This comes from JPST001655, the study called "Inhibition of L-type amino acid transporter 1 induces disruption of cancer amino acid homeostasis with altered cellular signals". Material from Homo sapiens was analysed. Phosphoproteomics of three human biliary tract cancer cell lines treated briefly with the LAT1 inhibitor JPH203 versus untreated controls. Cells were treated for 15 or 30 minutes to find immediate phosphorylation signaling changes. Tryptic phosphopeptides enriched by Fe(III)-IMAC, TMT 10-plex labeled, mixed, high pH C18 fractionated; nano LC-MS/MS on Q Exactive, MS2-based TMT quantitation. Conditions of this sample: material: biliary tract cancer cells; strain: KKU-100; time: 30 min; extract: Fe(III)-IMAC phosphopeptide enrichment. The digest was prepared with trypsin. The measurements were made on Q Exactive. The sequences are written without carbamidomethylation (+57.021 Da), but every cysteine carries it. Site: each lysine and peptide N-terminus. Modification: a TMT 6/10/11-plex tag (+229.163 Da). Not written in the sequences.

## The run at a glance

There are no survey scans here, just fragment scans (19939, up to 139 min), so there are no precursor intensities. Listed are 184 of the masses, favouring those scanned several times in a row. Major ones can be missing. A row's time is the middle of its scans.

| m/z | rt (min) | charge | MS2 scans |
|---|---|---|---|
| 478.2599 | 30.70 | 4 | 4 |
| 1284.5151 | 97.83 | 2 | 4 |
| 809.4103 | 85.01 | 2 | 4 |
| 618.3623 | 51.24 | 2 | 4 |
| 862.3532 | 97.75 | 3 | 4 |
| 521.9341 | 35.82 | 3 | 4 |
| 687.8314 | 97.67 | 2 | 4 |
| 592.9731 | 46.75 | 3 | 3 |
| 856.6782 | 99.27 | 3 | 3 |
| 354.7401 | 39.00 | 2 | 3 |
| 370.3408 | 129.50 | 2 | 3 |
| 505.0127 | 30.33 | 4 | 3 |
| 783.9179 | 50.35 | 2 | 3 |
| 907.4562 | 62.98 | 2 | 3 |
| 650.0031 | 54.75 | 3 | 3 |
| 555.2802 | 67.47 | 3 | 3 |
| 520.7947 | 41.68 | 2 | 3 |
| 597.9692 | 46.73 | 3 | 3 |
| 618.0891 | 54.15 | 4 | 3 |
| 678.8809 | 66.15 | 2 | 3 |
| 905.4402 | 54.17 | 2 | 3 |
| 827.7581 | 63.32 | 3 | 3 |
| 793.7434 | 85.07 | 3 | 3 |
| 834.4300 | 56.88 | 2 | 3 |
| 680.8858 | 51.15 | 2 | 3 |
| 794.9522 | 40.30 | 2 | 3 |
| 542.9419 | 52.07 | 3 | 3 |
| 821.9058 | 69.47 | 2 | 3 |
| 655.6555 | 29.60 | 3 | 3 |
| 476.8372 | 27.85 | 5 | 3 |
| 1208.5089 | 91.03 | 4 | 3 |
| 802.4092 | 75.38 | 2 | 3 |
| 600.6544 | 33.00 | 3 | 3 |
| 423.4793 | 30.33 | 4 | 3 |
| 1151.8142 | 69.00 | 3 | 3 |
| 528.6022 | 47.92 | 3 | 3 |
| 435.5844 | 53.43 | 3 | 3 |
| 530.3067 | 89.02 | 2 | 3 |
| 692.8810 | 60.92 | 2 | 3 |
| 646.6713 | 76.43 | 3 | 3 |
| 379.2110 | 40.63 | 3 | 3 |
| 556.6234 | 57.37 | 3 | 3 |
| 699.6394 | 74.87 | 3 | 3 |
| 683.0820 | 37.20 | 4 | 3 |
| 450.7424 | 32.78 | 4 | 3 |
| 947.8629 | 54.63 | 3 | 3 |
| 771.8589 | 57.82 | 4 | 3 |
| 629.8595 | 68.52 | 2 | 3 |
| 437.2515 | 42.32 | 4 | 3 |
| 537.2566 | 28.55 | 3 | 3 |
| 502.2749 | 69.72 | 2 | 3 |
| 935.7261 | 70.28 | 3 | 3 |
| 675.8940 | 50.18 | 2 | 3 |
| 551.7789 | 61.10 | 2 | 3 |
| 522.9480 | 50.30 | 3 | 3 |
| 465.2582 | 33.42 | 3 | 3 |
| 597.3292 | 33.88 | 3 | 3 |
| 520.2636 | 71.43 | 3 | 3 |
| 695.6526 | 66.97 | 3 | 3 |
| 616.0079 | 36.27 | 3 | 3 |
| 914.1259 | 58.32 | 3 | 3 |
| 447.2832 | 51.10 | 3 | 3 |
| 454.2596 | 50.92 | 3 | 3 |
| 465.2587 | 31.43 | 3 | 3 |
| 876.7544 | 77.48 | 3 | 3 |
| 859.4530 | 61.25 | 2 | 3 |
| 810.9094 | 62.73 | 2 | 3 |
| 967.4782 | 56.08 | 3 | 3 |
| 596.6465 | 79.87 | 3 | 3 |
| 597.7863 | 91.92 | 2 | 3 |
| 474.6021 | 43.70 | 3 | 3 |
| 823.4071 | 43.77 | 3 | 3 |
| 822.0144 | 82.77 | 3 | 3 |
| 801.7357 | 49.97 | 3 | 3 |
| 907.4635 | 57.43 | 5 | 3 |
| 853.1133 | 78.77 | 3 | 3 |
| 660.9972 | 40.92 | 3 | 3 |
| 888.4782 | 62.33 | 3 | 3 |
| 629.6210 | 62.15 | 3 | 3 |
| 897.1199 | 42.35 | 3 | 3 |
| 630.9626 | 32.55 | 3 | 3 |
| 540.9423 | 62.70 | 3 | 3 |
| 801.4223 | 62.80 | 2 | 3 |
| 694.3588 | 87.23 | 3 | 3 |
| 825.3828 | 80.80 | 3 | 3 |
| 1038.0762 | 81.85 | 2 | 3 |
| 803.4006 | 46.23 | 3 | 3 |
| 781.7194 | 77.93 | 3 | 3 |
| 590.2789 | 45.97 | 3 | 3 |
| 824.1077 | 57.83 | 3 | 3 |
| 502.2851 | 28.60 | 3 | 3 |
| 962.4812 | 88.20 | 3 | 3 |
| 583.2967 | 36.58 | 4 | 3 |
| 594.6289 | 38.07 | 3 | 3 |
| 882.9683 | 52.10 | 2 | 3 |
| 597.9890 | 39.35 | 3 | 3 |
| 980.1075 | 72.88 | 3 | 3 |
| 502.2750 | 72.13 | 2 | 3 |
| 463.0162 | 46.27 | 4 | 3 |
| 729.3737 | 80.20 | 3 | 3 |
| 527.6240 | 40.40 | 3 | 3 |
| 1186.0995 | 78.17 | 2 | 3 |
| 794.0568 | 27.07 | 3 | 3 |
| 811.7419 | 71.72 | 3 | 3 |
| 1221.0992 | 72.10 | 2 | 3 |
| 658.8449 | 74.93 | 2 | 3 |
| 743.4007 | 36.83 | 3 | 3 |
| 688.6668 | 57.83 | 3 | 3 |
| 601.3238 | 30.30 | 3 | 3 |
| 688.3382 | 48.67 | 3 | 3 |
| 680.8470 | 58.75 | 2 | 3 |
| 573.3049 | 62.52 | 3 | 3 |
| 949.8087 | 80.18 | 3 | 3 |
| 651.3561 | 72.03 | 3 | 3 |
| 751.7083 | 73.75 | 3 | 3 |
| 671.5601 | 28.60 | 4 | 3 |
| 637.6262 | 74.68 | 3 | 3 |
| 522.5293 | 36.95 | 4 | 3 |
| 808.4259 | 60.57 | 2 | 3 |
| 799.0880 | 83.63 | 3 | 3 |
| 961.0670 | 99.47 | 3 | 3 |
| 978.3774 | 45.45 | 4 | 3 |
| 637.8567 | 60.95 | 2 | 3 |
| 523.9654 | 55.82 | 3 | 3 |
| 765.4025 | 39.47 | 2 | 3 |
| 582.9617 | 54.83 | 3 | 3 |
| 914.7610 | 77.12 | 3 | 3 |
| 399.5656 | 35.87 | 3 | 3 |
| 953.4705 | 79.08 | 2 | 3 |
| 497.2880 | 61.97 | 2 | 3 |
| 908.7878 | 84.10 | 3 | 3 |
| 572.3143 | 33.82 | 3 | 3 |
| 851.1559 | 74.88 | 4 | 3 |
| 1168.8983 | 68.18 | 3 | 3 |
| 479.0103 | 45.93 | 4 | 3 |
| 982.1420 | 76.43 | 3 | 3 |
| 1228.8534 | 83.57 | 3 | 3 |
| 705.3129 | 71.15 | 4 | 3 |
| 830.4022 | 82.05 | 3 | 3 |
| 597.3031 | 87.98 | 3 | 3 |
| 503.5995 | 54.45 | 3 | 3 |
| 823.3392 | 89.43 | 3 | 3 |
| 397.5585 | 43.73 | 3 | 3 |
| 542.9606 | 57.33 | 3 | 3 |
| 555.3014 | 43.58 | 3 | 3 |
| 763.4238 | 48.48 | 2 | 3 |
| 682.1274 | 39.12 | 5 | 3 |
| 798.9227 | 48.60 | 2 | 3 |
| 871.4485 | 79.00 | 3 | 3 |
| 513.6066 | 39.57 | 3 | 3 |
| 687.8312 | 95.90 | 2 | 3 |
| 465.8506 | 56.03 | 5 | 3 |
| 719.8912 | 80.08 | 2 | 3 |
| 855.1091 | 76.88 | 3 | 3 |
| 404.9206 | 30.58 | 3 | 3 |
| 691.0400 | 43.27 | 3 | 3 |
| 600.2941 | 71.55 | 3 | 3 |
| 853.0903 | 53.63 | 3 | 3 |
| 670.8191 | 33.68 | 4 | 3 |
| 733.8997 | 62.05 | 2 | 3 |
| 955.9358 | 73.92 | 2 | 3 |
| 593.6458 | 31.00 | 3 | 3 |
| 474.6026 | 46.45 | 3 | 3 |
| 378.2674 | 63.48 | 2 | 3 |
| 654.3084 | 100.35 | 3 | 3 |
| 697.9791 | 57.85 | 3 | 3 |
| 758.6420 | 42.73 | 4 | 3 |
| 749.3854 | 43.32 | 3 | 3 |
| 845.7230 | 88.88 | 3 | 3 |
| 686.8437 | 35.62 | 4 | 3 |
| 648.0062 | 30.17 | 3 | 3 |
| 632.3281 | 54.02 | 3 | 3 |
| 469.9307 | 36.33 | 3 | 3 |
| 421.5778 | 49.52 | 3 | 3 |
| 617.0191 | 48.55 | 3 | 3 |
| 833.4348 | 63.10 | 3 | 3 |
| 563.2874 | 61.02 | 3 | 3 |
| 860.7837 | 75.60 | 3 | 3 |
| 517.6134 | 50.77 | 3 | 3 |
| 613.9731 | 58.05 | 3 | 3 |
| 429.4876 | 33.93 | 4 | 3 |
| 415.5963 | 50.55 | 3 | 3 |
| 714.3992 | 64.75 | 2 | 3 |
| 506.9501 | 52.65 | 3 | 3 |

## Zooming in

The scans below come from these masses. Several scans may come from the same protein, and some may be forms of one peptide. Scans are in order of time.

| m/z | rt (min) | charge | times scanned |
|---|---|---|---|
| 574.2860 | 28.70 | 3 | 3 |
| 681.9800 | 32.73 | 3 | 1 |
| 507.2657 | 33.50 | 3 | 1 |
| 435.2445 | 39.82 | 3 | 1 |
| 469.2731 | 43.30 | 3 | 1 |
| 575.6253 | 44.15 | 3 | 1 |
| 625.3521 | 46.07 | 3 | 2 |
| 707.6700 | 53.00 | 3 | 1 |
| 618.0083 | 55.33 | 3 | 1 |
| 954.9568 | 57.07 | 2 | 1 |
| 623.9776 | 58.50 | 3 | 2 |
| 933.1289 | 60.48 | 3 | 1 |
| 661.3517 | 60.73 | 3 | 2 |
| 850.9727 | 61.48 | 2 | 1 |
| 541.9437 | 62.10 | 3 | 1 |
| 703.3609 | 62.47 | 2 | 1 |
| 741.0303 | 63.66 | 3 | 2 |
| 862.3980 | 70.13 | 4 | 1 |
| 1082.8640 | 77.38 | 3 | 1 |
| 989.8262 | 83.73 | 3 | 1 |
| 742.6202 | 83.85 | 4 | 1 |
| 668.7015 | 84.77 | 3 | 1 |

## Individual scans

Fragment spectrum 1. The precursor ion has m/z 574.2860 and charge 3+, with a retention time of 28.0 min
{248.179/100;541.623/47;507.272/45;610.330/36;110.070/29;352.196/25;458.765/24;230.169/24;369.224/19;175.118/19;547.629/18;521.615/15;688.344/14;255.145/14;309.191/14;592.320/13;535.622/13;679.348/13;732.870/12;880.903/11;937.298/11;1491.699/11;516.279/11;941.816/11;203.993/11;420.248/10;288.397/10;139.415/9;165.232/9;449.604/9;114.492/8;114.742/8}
Peaks accounted for: nothing assigned
Candidates, best first: none found

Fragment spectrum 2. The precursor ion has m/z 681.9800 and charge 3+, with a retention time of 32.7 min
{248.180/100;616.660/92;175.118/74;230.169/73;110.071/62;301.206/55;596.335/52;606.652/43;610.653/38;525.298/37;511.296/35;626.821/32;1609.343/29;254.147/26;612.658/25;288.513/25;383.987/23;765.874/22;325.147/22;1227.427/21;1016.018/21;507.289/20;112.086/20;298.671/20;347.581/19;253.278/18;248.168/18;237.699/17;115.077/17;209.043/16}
Peaks accounted for: 175.118 is y1 +R, 301.206 is b1 +A, 525.298 is b3 +HS, 596.335 is b4 +A, 298.671 is b4^2+, 511.296 is y5-H3PO4, 507.289 is b3-H2O, 254.147 is b3-H2O^2+, 110.071 is Imm-H, 112.086 is Imm-R-NH3, 230.169 is cleaved tag
Candidates, best first: {"AHSAPS[Phospho]SGTSSRPGS[Phospho]IR": "outside chance", "AHSAPSS[Phospho]GTSSRPGS[Phospho]IR": "outside chance", "AHSAPSSGTSS[Phospho]RPGS[Phospho]IR": "outside chance", "AHSAPSSGTS[Phospho]SRPGS[Phospho]IR": "outside chance"}
Positional isomers that this scan does not fully resolve.

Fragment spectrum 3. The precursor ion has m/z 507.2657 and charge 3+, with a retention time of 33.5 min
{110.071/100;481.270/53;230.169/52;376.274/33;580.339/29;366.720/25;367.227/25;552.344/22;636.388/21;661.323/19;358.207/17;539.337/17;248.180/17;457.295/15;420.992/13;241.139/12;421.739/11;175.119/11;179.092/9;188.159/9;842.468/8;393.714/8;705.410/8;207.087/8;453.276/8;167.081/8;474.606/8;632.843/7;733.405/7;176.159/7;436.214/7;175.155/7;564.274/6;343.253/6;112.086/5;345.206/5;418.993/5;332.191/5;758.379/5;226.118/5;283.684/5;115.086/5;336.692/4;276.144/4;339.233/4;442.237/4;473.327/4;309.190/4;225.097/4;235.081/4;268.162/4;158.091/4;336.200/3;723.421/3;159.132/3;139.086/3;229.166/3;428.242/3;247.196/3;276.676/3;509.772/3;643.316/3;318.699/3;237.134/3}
Peaks accounted for: 376.274 is y1 +K, 539.337 is y2 +Y, 636.388 is y3 +P, 318.699 is y3^2+, 367.227 is b1 +H, 481.270 is b2 +N, 241.139 is b2^2+, 580.339 is b3 +V, 705.410 is y4-H3PO4, 842.468 is y5-H3PO4, 421.739 is y5-H3PO4^2+, 393.714 is b5-H3PO4^2+, 442.237 is b6-H3PO4^2+, 339.233 is a1, 453.276 is a2, 552.344 is a3, 474.606 is precursor-H3PO4^3+, 237.134 is int. VH, 110.071 is Imm-H, 230.169 is cleaved tag
Candidates, best first: {"HNVHS[Phospho]PYK": "secure"}

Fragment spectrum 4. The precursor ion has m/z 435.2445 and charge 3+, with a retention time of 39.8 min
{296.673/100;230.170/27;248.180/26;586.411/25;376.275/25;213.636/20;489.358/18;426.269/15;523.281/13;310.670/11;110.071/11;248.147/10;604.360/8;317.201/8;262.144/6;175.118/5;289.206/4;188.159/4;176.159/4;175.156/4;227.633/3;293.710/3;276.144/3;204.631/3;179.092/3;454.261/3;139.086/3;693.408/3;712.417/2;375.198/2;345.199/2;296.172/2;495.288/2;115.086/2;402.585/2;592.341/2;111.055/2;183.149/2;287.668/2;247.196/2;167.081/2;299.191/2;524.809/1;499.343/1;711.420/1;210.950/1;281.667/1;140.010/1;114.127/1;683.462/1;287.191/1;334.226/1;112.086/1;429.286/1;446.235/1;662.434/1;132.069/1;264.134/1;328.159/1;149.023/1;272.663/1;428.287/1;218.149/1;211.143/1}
Peaks accounted for: 376.275 is y1 +K, 489.358 is y2 +L, 586.411 is y3 +P, 293.710 is y3^2+, 683.462 is y4 +P, 317.201 is b1 +S, 454.261 is b2 +H, 227.633 is b2^2+, 523.281 is b3-H3PO4, 262.144 is b3-H3PO4^2+, 310.670 is b4-H3PO4^2+, 289.206 is a1, 426.269 is a2, 402.585 is precursor-H3PO4^3+, 110.071 is Imm-H, 230.170 is cleaved tag
Candidates, best first: {"SHS[Phospho]PPLK": "secure"}

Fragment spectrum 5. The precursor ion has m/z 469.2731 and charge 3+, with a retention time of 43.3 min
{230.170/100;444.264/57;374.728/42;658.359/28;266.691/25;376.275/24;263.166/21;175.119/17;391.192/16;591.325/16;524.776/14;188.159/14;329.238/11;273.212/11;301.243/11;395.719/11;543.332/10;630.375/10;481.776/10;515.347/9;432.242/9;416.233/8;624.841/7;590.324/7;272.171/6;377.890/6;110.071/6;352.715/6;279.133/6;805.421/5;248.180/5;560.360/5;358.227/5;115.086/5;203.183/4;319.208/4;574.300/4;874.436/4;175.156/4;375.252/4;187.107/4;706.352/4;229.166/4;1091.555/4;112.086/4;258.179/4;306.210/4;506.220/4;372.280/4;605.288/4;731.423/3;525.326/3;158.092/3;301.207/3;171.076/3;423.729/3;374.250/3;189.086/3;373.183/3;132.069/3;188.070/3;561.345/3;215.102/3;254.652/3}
Peaks accounted for: 376.275 is y1 +K, 266.691 is y2^2+ +R, 374.728 is y4^2+ +TD, 432.242 is y5^2+ +N[Deamidated], 481.776 is y6^2+ +V, 329.238 is b1 +V, 444.264 is b2 +D, 543.332 is b3 +V, 658.359 is b4 +N[Deamidated], 874.436 is b6 +TD, 258.179 is y2-NH3^2+, 630.375 is y3-NH3, 731.423 is y4-NH3, 423.729 is y5-NH3^2+, 525.326 is b3-H2O, 301.243 is a1, 187.107 is int. DV-CO, 215.102 is int. DV, 373.183 is int. TDR, 112.086 is Imm-R-NH3, 230.170 is cleaved tag
Candidates, best first: {"VDVN[Deamidated]TDRK": "secure"}

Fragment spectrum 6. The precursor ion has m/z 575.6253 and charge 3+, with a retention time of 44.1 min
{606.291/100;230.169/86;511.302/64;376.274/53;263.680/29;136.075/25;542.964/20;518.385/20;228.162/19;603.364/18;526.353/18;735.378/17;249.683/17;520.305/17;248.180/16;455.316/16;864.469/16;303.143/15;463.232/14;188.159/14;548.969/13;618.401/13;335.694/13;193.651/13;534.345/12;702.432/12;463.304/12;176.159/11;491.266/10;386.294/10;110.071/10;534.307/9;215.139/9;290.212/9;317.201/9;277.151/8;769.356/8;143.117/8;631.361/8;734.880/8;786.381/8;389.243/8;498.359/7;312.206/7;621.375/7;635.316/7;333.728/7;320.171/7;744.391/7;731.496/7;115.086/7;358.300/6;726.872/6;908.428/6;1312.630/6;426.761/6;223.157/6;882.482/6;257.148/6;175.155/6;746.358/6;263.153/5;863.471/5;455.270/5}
Peaks accounted for: 376.274 is y1 +K, 463.304 is y2 +S, 534.345 is y3 +A, 317.201 is b1 +S, 491.266 is b3 +SS, 606.291 is b4 +D, 769.356 is b5 +Y, 463.232 is b6^2+ +R, 603.364 is y4-H3PO4, 702.432 is y5-H3PO4, 511.302 is y7-H3PO4^2+, 908.428 is b6-NH3, 542.964 is precursor-H3PO4^3+, 136.075 is Imm-Y, 230.169 is cleaved tag
Candidates, best first: {"SSSDYRVS[Phospho]ASK": "secure"}

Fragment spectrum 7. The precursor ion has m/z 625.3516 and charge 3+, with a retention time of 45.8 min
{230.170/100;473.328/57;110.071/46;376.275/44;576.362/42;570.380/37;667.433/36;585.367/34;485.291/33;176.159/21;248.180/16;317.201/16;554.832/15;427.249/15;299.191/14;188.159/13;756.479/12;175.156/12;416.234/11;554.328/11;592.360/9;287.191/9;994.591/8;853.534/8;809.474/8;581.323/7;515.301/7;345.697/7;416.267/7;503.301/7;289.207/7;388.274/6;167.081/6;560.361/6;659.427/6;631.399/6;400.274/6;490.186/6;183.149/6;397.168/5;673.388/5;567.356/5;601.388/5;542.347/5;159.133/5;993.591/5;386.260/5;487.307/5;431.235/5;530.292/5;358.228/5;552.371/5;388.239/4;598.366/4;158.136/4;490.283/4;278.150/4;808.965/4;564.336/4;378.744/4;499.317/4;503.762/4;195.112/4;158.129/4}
Peaks accounted for: nothing assigned
Candidates, best first: no reliable match

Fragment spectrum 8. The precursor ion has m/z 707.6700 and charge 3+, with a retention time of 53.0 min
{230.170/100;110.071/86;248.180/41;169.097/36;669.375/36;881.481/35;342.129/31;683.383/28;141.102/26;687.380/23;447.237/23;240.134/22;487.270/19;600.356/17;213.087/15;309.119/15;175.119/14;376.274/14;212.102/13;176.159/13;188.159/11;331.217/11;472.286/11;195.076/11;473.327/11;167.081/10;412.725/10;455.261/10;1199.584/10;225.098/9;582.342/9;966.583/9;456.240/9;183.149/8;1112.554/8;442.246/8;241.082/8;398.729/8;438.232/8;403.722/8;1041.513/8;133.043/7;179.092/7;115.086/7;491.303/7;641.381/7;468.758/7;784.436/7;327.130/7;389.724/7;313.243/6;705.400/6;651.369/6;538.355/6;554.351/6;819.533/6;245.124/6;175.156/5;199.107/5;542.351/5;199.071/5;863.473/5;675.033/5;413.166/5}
Peaks accounted for: 175.119 is y1 +R, 472.286 is y4 +PLS, 683.383 is y6 +PN, 784.436 is y7 +T, 881.481 is y8 +P, 1041.513 is y9 +C, 1112.554 is y10 +A, 1199.584 is y11 +S, 331.217 is b1 +T, 245.124 is y2-NH3, 455.261 is y4-NH3, 863.473 is y8-H2O, 487.270 is b3-H3PO4, 600.356 is b4-H3PO4, 687.380 is b5-H3PO4, 412.725 is b6-H3PO4^2+, 456.240 is b7-H3PO4^2+, 110.071 is Imm-H, 133.043 is Imm-C(cam), 230.170 is cleaved tag
Candidates, best first: {"TS[Phospho]SLSHSACPTPNPLSR": "uncertain", "TSS[Phospho]LSHSACPTPNPLSR": "outside chance", "TSSLS[Phospho]HSACPTPNPLSR": "outside chance"}
Positional isomers that this scan does not fully resolve.

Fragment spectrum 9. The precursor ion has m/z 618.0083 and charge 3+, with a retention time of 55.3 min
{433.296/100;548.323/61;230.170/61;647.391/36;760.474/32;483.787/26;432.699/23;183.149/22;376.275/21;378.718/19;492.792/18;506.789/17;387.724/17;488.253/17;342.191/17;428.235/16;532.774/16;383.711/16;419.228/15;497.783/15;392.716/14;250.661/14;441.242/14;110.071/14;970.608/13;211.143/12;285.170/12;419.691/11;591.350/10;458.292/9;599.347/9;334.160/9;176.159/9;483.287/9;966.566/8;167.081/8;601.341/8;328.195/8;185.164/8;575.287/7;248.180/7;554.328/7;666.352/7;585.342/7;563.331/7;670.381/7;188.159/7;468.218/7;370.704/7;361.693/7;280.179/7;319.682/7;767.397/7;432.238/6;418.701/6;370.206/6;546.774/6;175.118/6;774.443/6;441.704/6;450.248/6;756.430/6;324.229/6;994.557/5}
Peaks accounted for: 376.275 is y1 +K, 433.296 is y2 +G, 548.323 is y3 +D, 647.391 is y4 +V, 760.474 is y5 +L, 970.608 is y7 +PI, 250.661 is b2^2+ +NR, 334.160 is b3^2+ +S[Phospho], 441.704 is b5^2+ +NT, 546.774 is b7^2+ +PI, 483.287 is b2-NH3, 285.170 is b3-H3PO4^2+, 342.191 is b4-H3PO4^2+, 392.716 is b5-H3PO4^2+, 432.699 is b5-H2O^2+, 441.242 is b6-H3PO4^2+, 994.557 is b7-H3PO4, 497.783 is b7-H3PO4^2+, 554.328 is b8-H3PO4^2+, 585.342 is precursor-H3PO4^3+, 183.149 is int. PI-CO, 211.143 is int. PI, 324.229 is int. PIL, 230.170 is cleaved tag
Candidates, best first: {"NRS[Phospho]NTPILVDGK": "probable"}

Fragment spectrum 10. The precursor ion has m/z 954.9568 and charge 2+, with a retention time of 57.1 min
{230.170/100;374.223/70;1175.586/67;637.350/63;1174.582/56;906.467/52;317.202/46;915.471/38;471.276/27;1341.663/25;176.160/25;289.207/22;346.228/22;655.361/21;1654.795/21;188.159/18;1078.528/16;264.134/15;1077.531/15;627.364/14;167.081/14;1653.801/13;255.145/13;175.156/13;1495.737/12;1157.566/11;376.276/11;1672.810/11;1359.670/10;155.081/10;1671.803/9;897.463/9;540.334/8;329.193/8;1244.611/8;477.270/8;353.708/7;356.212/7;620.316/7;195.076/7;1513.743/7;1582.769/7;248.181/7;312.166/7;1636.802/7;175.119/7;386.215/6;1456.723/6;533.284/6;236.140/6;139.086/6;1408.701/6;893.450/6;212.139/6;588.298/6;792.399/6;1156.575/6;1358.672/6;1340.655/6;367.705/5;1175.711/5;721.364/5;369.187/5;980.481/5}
Peaks accounted for: 175.119 is y1 +R, 329.193 is y3 +GP, 386.215 is y4 +G, 533.284 is y5 +F, 620.316 is y6 +S, 721.364 is y7 +T, 792.399 is y8 +A, 893.450 is y9 +T, 980.481 is y10 +S, 1077.531 is y11 +P, 1174.582 is y12 +P, 317.202 is b1 +S, 374.223 is b2 +G, 471.276 is b3 +P, 255.145 is y2-NH3, 312.166 is y3-NH3, 369.187 is y4-NH3, 1156.575 is y12-H2O, 1157.566 is y12-NH3, 1340.655 is y14-H3PO4, 356.212 is b2-H2O, 637.350 is b5-H3PO4, 1636.802 is b16-H3PO4, 289.207 is a1, 346.228 is a2, 155.081 is int. GP, 230.170 is cleaved tag, 1078.528 is y11 M+1, 1175.586 is y12 M+1
Candidates, best first: {"SGPPS[Phospho]PPSTATSFGGPR": "secure"}

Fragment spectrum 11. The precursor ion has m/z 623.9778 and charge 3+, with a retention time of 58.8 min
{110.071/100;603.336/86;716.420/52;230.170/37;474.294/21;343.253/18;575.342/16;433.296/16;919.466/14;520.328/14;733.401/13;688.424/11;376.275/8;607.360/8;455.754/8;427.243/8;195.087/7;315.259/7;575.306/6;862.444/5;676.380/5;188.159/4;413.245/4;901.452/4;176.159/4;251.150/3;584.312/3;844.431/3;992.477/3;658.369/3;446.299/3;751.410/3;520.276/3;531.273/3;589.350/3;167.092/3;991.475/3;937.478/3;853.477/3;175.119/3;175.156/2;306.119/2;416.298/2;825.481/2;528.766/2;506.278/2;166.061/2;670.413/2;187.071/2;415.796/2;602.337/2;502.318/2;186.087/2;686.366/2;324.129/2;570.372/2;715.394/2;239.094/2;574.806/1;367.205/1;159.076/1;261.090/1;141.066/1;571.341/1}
Peaks accounted for: 376.275 is y1 +K, 433.296 is y2 +G, 520.328 is y3 +S, 607.360 is y4 +S, 343.253 is b1 +L, 474.294 is b2 +M, 603.336 is b3 +E, 716.420 is b4 +L, 853.477 is b5 +H, 427.243 is b5^2+, 455.754 is b6^2+ +G, 520.276 is b7^2+ +E, 502.318 is y3-H2O, 589.350 is y4-H2O, 676.380 is y5-H3PO4, 733.401 is y6-H3PO4, 367.205 is y6-H3PO4^2+, 862.444 is y7-H3PO4, 919.466 is y8-H3PO4, 528.766 is y9-H3PO4^2+, 315.259 is a1, 446.299 is a2, 575.342 is a3, 688.424 is a4, 825.481 is a5, 159.076 is int. GE-CO, 167.092 is int. HG-CO, 187.071 is int. GE, 195.087 is int. HG, 251.150 is int. LH, 261.090 is int. ME, 306.119 is int. HGE-H2O, 324.129 is int. HGE, 110.071 is Imm-H, 230.170 is cleaved tag
Candidates, best first: {"LMELHGEGS[Phospho]SSGK": "probable"}

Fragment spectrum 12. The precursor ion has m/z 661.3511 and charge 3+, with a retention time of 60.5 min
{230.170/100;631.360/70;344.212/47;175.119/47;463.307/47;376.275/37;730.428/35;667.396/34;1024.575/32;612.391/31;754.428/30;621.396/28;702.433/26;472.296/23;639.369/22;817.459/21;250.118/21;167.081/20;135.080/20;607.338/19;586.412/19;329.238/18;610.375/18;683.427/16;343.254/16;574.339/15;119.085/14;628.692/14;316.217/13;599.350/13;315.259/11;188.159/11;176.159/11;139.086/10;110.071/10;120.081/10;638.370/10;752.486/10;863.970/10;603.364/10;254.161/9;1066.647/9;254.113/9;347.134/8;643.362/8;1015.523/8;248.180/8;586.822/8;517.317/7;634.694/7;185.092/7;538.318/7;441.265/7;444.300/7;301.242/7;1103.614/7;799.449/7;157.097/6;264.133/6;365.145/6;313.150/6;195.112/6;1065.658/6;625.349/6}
Peaks accounted for: 175.119 is y1 +R, 599.350 is y5, 1024.575 is y9, 639.369 is y11^2+ +PR, 344.212 is b1 +N, 441.265 is b2 +P, 538.318 is b3 +P, 607.338 is b4-H3PO4, 586.822 is b9-H3PO4^2+, 643.362 is b10-H3PO4^2+, 316.217 is a1, 628.692 is precursor-H3PO4^3+, 313.150 is int. PSQ, 230.170 is cleaved tag
Candidates, best first: {"NPPS[Phospho]PRPSQLPVLDR": "secure"}

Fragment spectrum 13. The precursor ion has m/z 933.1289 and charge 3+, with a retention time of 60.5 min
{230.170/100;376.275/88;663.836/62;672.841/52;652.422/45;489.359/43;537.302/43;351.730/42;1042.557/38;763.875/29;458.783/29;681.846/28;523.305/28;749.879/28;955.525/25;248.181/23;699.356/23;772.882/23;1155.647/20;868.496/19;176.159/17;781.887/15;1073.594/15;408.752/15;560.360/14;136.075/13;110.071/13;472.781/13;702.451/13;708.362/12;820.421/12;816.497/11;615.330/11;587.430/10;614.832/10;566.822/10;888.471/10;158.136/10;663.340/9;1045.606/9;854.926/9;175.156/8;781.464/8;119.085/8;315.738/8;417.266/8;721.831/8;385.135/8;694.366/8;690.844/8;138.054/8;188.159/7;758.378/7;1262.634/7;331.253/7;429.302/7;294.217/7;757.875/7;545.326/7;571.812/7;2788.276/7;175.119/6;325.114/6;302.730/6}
Peaks accounted for: 376.275 is y1 +K, 489.359 is y2 +I, 652.422 is y3 +Y, 781.464 is y4 +E, 868.496 is y5 +S, 955.525 is y6 +S, 1042.557 is y7 +S, 1155.647 is y8 +L, 587.430 is b1 +K, 294.217 is b1^2+, 702.451 is b2 +D, 351.730 is b2^2+, 816.497 is b3 +N, 408.752 is b3^2+, 472.781 is b4^2+ +Q, 1073.594 is b5 +E, 537.302 is b5^2+, 721.831 is b8^2+ +S[Phospho]SD, 571.812 is b6-H3PO4^2+, 615.330 is b7-H3PO4^2+, 672.841 is b8-H3PO4^2+, 708.362 is b9-H3PO4^2+, 772.882 is b10-H3PO4^2+, 1045.606 is a5, 136.075 is Imm-Y, 230.170 is cleaved tag
Candidates, best first: {"KDNQES[Phospho]SDAELSSSEYIK": "probable", "KDNQESS[Phospho]DAELSSSEYIK": "outside chance"}
Positional isomers that this scan does not fully resolve.

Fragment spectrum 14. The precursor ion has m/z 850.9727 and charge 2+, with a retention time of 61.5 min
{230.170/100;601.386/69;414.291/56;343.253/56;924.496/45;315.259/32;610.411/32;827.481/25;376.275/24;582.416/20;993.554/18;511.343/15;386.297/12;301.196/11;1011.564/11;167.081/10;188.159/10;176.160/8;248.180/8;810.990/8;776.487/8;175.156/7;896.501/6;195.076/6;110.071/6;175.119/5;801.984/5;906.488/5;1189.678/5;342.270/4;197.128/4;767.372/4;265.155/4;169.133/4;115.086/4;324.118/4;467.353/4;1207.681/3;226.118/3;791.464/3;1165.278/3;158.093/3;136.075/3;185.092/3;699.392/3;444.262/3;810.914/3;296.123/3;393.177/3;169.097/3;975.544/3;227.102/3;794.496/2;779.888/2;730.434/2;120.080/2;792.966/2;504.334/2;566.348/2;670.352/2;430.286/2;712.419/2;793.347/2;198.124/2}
Peaks accounted for: 376.275 is y1 +K, 504.334 is y2 +Q, 601.386 is y3 +P, 730.434 is y4 +E, 827.481 is y5 +P, 343.253 is b1 +L, 414.291 is b2 +A, 511.343 is b3 +P, 610.411 is b4 +V, 712.419 is y4-H2O, 896.501 is y6-H3PO4, 993.554 is y7-H3PO4, 1189.678 is y9-H3PO4, 776.487 is b6-H3PO4, 315.259 is a1, 386.297 is a2, 582.416 is a4, 801.984 is precursor-H3PO4^2+, 169.097 is int. AP, 169.133 is int. PV-CO, 197.128 is int. PV, 198.124 is int. PQ-CO, 226.118 is int. PQ, 227.102 is int. PE, 230.170 is cleaved tag
Candidates, best first: {"LAPVPS[Phospho]PEPQK": "secure"}

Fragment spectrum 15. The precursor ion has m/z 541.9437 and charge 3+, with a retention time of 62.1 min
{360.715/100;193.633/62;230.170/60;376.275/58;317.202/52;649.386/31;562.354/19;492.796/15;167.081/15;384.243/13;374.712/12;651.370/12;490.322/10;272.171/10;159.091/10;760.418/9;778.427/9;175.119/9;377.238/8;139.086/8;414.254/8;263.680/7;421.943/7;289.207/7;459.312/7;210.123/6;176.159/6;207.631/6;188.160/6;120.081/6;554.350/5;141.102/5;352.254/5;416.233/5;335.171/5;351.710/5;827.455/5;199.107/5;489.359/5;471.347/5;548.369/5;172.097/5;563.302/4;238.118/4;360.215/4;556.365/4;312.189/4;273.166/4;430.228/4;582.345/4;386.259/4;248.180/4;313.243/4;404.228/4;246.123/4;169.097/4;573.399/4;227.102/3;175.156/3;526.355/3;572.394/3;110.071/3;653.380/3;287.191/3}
Peaks accounted for: 376.275 is y1 +K, 562.354 is y2 +W, 649.386 is y3 +S, 778.427 is y4 +E, 317.202 is b1 +S, 414.254 is b2 +P, 582.345 is b4 +PA, 273.166 is y2-NH3^2+, 760.418 is y4-H2O, 651.370 is b5-H3PO4, 289.207 is a1, 386.259 is a2, 554.350 is a4, 159.091 is Imm-W, 230.170 is cleaved tag
Candidates, best first: {"SPPAS[Phospho]PESWK": "secure"}

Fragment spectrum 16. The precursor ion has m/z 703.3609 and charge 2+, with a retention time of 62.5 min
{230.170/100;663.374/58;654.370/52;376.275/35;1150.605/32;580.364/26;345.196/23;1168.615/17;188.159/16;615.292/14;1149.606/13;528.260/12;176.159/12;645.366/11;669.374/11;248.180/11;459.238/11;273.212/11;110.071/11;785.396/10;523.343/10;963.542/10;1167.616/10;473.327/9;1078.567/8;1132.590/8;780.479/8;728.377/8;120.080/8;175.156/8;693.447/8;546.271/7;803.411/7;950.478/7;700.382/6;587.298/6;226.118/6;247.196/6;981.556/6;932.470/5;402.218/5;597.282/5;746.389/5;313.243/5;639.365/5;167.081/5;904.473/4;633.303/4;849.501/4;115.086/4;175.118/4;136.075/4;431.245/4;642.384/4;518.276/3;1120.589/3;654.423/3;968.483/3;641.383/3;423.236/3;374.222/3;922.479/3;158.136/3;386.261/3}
Peaks accounted for: 376.275 is y1 +K, 523.343 is y2 +F, 580.364 is y3 +G, 693.447 is y4 +L, 780.479 is y5 +S, 345.196 is b1 +D, 402.218 is b2 +G, 459.238 is b3 +G, 849.501 is y6-H3PO4, 963.542 is y8-H3PO4, 528.260 is b4-H3PO4, 615.292 is b5-H3PO4, 728.377 is b6-H3PO4, 785.396 is b7-H3PO4, 932.470 is b8-H3PO4, 374.222 is a2, 431.245 is a3, 654.370 is precursor-H3PO4^2+, 120.080 is Imm-F, 230.170 is cleaved tag
Candidates, best first: {"DGGS[Phospho]SLGFK": "uncertain", "DGGSS[Phospho]LGFK": "uncertain"}
Positional isomers that this scan does not fully resolve.

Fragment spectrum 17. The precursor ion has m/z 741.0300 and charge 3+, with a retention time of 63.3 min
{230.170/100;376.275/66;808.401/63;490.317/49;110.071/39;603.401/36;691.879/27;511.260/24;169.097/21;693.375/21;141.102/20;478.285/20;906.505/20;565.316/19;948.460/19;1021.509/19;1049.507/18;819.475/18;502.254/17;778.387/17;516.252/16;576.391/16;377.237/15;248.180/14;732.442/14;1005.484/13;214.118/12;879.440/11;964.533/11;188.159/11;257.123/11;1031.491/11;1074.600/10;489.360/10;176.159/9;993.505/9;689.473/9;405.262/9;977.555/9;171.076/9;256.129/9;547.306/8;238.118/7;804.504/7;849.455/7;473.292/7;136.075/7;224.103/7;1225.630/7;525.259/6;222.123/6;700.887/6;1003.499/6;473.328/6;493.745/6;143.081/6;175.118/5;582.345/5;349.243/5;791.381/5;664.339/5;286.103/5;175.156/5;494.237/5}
Peaks accounted for: 376.275 is y1 +K, 490.317 is y2 +N, 603.401 is y3 +L, 732.442 is y4 +E, 819.475 is y5 +S, 906.505 is y6 +S, 1074.600 is y8 +PA, 377.237 is b1 +F, 478.285 is b2 +T, 565.316 is b3 +S, 693.375 is b4 +Q, 808.401 is b5 +D, 879.440 is b6 +A, 473.292 is y2-NH3, 547.306 is b3-H2O, 791.381 is b5-NH3, 948.460 is b7-H3PO4, 1049.507 is b8-H3PO4, 349.243 is a1, 141.102 is int. PA-CO, 169.097 is int. PA, 238.118 is int. PAS-H2O, 256.129 is int. PAS, 230.170 is cleaved tag
Candidates, best first: {"FTSQDAS[Phospho]TPASSELNK": "favoured", "FTSQDAST[Phospho]PASSELNK": "outside chance"}
Positional isomers that this scan does not fully resolve.

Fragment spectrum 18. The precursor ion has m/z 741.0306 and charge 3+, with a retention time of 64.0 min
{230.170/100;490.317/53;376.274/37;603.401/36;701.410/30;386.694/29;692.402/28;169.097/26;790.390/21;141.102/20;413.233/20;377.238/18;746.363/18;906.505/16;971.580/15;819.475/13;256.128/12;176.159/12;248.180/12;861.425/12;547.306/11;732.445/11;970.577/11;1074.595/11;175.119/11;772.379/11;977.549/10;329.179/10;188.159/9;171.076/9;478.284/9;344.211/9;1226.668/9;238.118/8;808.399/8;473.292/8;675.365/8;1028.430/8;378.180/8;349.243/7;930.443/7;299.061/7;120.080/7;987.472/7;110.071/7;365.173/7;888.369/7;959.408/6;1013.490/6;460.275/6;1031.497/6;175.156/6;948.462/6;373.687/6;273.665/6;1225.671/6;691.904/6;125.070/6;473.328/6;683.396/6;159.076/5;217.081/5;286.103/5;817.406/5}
Peaks accounted for: 376.274 is y1 +K, 490.317 is y2 +N, 603.401 is y3 +L, 732.445 is y4 +E, 819.475 is y5 +S, 906.505 is y6 +S, 977.549 is y7 +A, 1074.595 is y8 +P, 377.238 is b1 +F, 478.284 is b2 +T, 888.369 is b5 +S[Phospho]QD, 959.408 is b6 +A, 473.292 is y2-NH3, 460.275 is b2-H2O, 547.306 is b3-H3PO4, 675.365 is b4-H3PO4, 790.390 is b5-H3PO4, 861.425 is b6-H3PO4, 948.462 is b7-H3PO4, 1028.430 is b7-H2O, 349.243 is a1, 238.118 is int. PAS-H2O, 256.128 is int. PAS, 120.080 is Imm-F, 230.170 is cleaved tag
Candidates, best first: {"FTS[Phospho]QDASTPASSELNK": "probable"}

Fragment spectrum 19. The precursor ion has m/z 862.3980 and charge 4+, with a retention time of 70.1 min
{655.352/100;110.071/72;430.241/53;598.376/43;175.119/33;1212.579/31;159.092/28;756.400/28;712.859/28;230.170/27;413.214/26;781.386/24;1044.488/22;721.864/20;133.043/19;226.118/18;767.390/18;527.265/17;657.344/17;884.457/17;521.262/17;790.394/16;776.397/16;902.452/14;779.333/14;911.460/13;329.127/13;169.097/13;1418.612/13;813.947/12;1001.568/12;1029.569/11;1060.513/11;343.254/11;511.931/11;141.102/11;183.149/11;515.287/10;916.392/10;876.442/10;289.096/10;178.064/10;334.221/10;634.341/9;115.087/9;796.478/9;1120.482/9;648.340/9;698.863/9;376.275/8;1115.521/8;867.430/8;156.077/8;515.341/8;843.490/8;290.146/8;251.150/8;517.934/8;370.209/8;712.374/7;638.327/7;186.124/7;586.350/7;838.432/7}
Peaks accounted for: 175.119 is y1 +R, 430.241 is y4 +PSA, 655.352 is y6 +PQ, 756.400 is y7 +T, 884.457 is y8 +Q, 1044.488 is y9 +C, 1115.521 is y10 +A, 1212.579 is y11 +P, 586.350 is b3 +RAE, 843.490 is b6 +LGS, 1029.569 is b7 +W, 515.287 is b7^2+, 413.214 is y4-NH3, 638.327 is y6-NH3, 867.430 is y8-NH3, 657.344 is b10-H3PO4^2+, 721.864 is b11-H3PO4^2+, 790.394 is b12-H3PO4^2+, 911.460 is b14-H3PO4^2+, 1001.568 is a7, 141.102 is int. PA-CO, 169.097 is int. PA, 226.118 is int. PQ, 251.150 is int. HL, 289.096 is int. CQ, 329.127 is int. PAC, 110.071 is Imm-H, 133.043 is Imm-C(cam), 159.092 is Imm-W, 230.170 is cleaved tag
Candidates, best first: {"RAELGSWS[Phospho]SQEHLEWEPACQTPQPSAR": "uncertain", "RAELGSWSS[Phospho]QEHLEWEPACQTPQPSAR": "uncertain"}
Positional isomers that this scan does not fully resolve.

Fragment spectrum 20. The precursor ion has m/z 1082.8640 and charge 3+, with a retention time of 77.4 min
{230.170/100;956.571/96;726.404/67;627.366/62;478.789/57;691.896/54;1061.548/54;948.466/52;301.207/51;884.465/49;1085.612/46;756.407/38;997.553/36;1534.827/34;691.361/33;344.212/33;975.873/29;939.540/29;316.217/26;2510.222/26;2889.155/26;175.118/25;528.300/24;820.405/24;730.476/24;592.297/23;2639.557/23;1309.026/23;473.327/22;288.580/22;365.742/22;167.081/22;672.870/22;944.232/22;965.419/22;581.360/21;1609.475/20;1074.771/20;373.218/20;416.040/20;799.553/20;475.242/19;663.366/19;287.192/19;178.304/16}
Peaks accounted for: 175.118 is y1 +R, 373.218 is y3 +PT, 730.476 is y4 +K, 365.742 is y4^2+, 956.571 is y6 +PE, 478.789 is y6^2+, 1085.612 is y7 +E, 691.896 is y10^2+ +PTV, 344.212 is b1 +N, 592.297 is b3 +M[Oxidation]T, 691.361 is b4 +V, 820.405 is b5 +E, 948.466 is b6 +Q, 1061.548 is b7 +L, 939.540 is y6-NH3, 726.404 is y11-H3PO4^2+, 528.300 is b3-CH4SO, 627.366 is b4-CH4SO, 756.407 is b5-CH4SO, 884.465 is b6-CH4SO, 997.553 is b7-CH4SO, 316.217 is a1, 663.366 is a4, 230.170 is cleaved tag
Candidates, best first: {"NM[Oxidation]TVEQLLTGS[Phospho]PTS[Phospho]PTVEPEKPTR": "uncertain", "NM[Oxidation]TVEQLLT[Phospho]GSPTS[Phospho]PTVEPEKPTR": "outside chance", "NM[Oxidation]TVEQLLTGSPT[Phospho]S[Phospho]PTVEPEKPTR": "outside chance"}
Positional isomers that this scan does not fully resolve.

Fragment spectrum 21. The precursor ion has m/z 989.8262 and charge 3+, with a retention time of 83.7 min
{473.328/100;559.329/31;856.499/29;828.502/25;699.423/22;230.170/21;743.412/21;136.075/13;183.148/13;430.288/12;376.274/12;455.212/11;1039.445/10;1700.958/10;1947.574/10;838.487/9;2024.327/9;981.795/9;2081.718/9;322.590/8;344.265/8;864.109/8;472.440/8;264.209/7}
Peaks accounted for: 376.274 is y1 +K, 473.328 is y2 +P, 699.423 is y4 +PE, 430.288 is b2 +LS, 559.329 is b3 +E, 743.412 is b5 +PS, 856.499 is b6 +L, 838.487 is b6-H2O, 828.502 is a6, 455.212 is int. PIED, 136.075 is Imm-Y, 230.170 is cleaved tag
Candidates, best first: {"LSEPSLPIEDSQDLYNAS[Phospho]PEPK": "favoured", "LSEPSLPIEDS[Phospho]QDLYNASPEPK": "outside chance", "LSEPSLPIEDSQDLY[Phospho]NASPEPK": "outside chance"}
Positional isomers that this scan does not fully resolve.

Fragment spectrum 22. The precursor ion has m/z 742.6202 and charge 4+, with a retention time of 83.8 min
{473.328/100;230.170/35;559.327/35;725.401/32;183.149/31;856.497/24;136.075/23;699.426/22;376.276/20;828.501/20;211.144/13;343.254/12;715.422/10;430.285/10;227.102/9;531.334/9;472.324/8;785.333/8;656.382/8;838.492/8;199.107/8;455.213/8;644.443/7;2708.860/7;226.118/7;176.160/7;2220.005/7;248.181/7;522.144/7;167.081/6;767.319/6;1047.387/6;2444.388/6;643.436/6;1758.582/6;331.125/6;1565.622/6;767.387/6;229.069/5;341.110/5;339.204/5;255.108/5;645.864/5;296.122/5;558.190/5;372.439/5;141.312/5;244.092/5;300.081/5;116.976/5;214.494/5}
Peaks accounted for: 376.276 is y1 +K, 473.328 is y2 +P, 699.426 is y4 +PE, 343.254 is b1 +L, 430.285 is b2 +S, 559.327 is b3 +E, 656.382 is b4 +P, 856.497 is b6 +SL, 725.401 is b5-H2O, 838.492 is b6-H2O, 531.334 is a3, 828.501 is a6, 183.149 is int. LP-CO, 199.107 is int. EP-CO, 211.144 is int. LP, 227.102 is int. EP, 244.092 is int. QD, 331.125 is int. DSQ, 455.213 is int. PIED, 136.075 is Imm-Y, 230.170 is cleaved tag
Candidates, best first: {"LSEPSLPIEDSQDLYNAS[Phospho]PEPK": "favoured", "LSEPSLPIEDS[Phospho]QDLYNASPEPK": "outside chance", "LSEPSLPIEDSQDLY[Phospho]NASPEPK": "outside chance"}
Positional isomers that this scan does not fully resolve.

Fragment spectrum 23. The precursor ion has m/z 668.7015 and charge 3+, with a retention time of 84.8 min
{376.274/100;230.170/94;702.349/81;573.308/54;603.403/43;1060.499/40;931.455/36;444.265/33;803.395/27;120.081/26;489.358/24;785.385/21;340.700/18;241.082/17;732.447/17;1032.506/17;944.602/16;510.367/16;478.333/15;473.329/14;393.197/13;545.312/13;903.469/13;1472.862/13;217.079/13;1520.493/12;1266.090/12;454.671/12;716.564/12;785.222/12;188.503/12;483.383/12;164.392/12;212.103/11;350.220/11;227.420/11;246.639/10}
Peaks accounted for: 376.274 is y1 +K, 489.358 is y2 +L, 603.403 is y3 +N, 732.447 is y4 +E, 944.602 is y6 +VL, 444.265 is b2 +VD, 573.308 is b3 +E, 702.349 is b4 +E, 803.395 is b5 +T, 931.455 is b6 +Q, 1060.499 is b7 +E, 785.385 is b5-H2O, 545.312 is a3, 1032.506 is a7, 230.170 is cleaved tag
Candidates, best first: {"VDEETQEVLENLK": "secure"}

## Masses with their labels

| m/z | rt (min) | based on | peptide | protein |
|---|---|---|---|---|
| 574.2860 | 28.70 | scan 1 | unknown | - |
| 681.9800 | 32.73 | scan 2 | AHSAPS[Phospho]SGTSSRPGS[Phospho]IR (only a guess) | KIFC3, if the peptide is right |
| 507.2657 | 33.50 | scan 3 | HNVHS[Phospho]PYK | CHAMP1 |
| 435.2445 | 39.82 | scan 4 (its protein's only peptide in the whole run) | SHS[Phospho]PPLK | PRUNE1 (rests on one peptide) |
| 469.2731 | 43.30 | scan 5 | VDVN[Deamidated]TDRK | SDF4 |
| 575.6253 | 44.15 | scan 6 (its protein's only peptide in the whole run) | SSSDYRVS[Phospho]ASK | ITGB8 (rests on one peptide) |
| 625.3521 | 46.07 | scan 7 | unknown | - |
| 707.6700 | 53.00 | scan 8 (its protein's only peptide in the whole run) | TS[Phospho]SLSHSACPTPNPLSR (site uncertain) | FAT4 (rests on one peptide) |
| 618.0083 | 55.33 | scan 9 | NRS[Phospho]NTPILVDGK | GPI |
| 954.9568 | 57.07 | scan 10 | SGPPS[Phospho]PPSTATSFGGPR | SRCAP |
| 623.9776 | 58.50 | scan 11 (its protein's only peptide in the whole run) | LMELHGEGS[Phospho]SSGK | RPS3A (rests on one peptide) |
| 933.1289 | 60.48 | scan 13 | KDNQES[Phospho]SDAELSSSEYIK (site uncertain) | CHAMP1 |
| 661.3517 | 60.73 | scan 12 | NPPS[Phospho]PRPSQLPVLDR | SRCAP |
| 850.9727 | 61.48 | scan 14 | LAPVPS[Phospho]PEPQK | CHAMP1 |
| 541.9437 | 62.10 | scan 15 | SPPAS[Phospho]PESWK | CHAMP1 |
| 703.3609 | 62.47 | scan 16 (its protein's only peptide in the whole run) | DGGS[Phospho]SLGFK (site uncertain) | INSR (rests on one peptide) |
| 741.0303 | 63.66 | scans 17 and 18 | FTS[Phospho]QDASTPASSELNK | CLSPN |
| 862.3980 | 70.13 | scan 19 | RAELGSWS[Phospho]SQEHLEWEPACQTPQPSAR (site uncertain) | KIFC3 |
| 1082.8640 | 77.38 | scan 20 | NM[Oxidation]TVEQLLTGS[Phospho]PTS[Phospho]PTVEPEKPTR (site uncertain) | UBE2O |
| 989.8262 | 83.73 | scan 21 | LSEPSLPIEDSQDLYNAS[Phospho]PEPK (site uncertain) | CLSPN |
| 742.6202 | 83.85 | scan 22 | LSEPSLPIEDSQDLYNAS[Phospho]PEPK (site uncertain) | CLSPN |
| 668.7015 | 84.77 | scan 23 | VDEETQEVLENLK | SDF4 |

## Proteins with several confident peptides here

- Scans 3, 13, 14 and 15: 4 peptides of Chromosome alignment-maintaining phosphoprotein 1 (CHAMP1, Q96JM3). These scans cover residues 199-209, 382-391, 621-638 and 732-739 of its 812 residues.
- Scans 5 and 23: 2 peptides of 45 kDa calcium-binding protein (SDF4, Q9BRK5). These scans cover residues 110-117 and 189-201 of its 362 residues.
- Scans 10 and 12: 2 peptides of Helicase SRCAP (SRCAP, Q6ZRS2). These scans cover residues 1855-1871 and 3013-3027 of its 3230 residues.
- Scans 17, 18, 21 and 22: 2 peptides of Claspin (CLSPN, Q9HAW4). These scans cover residues 829-850 and 948-963 of its 1339 residues.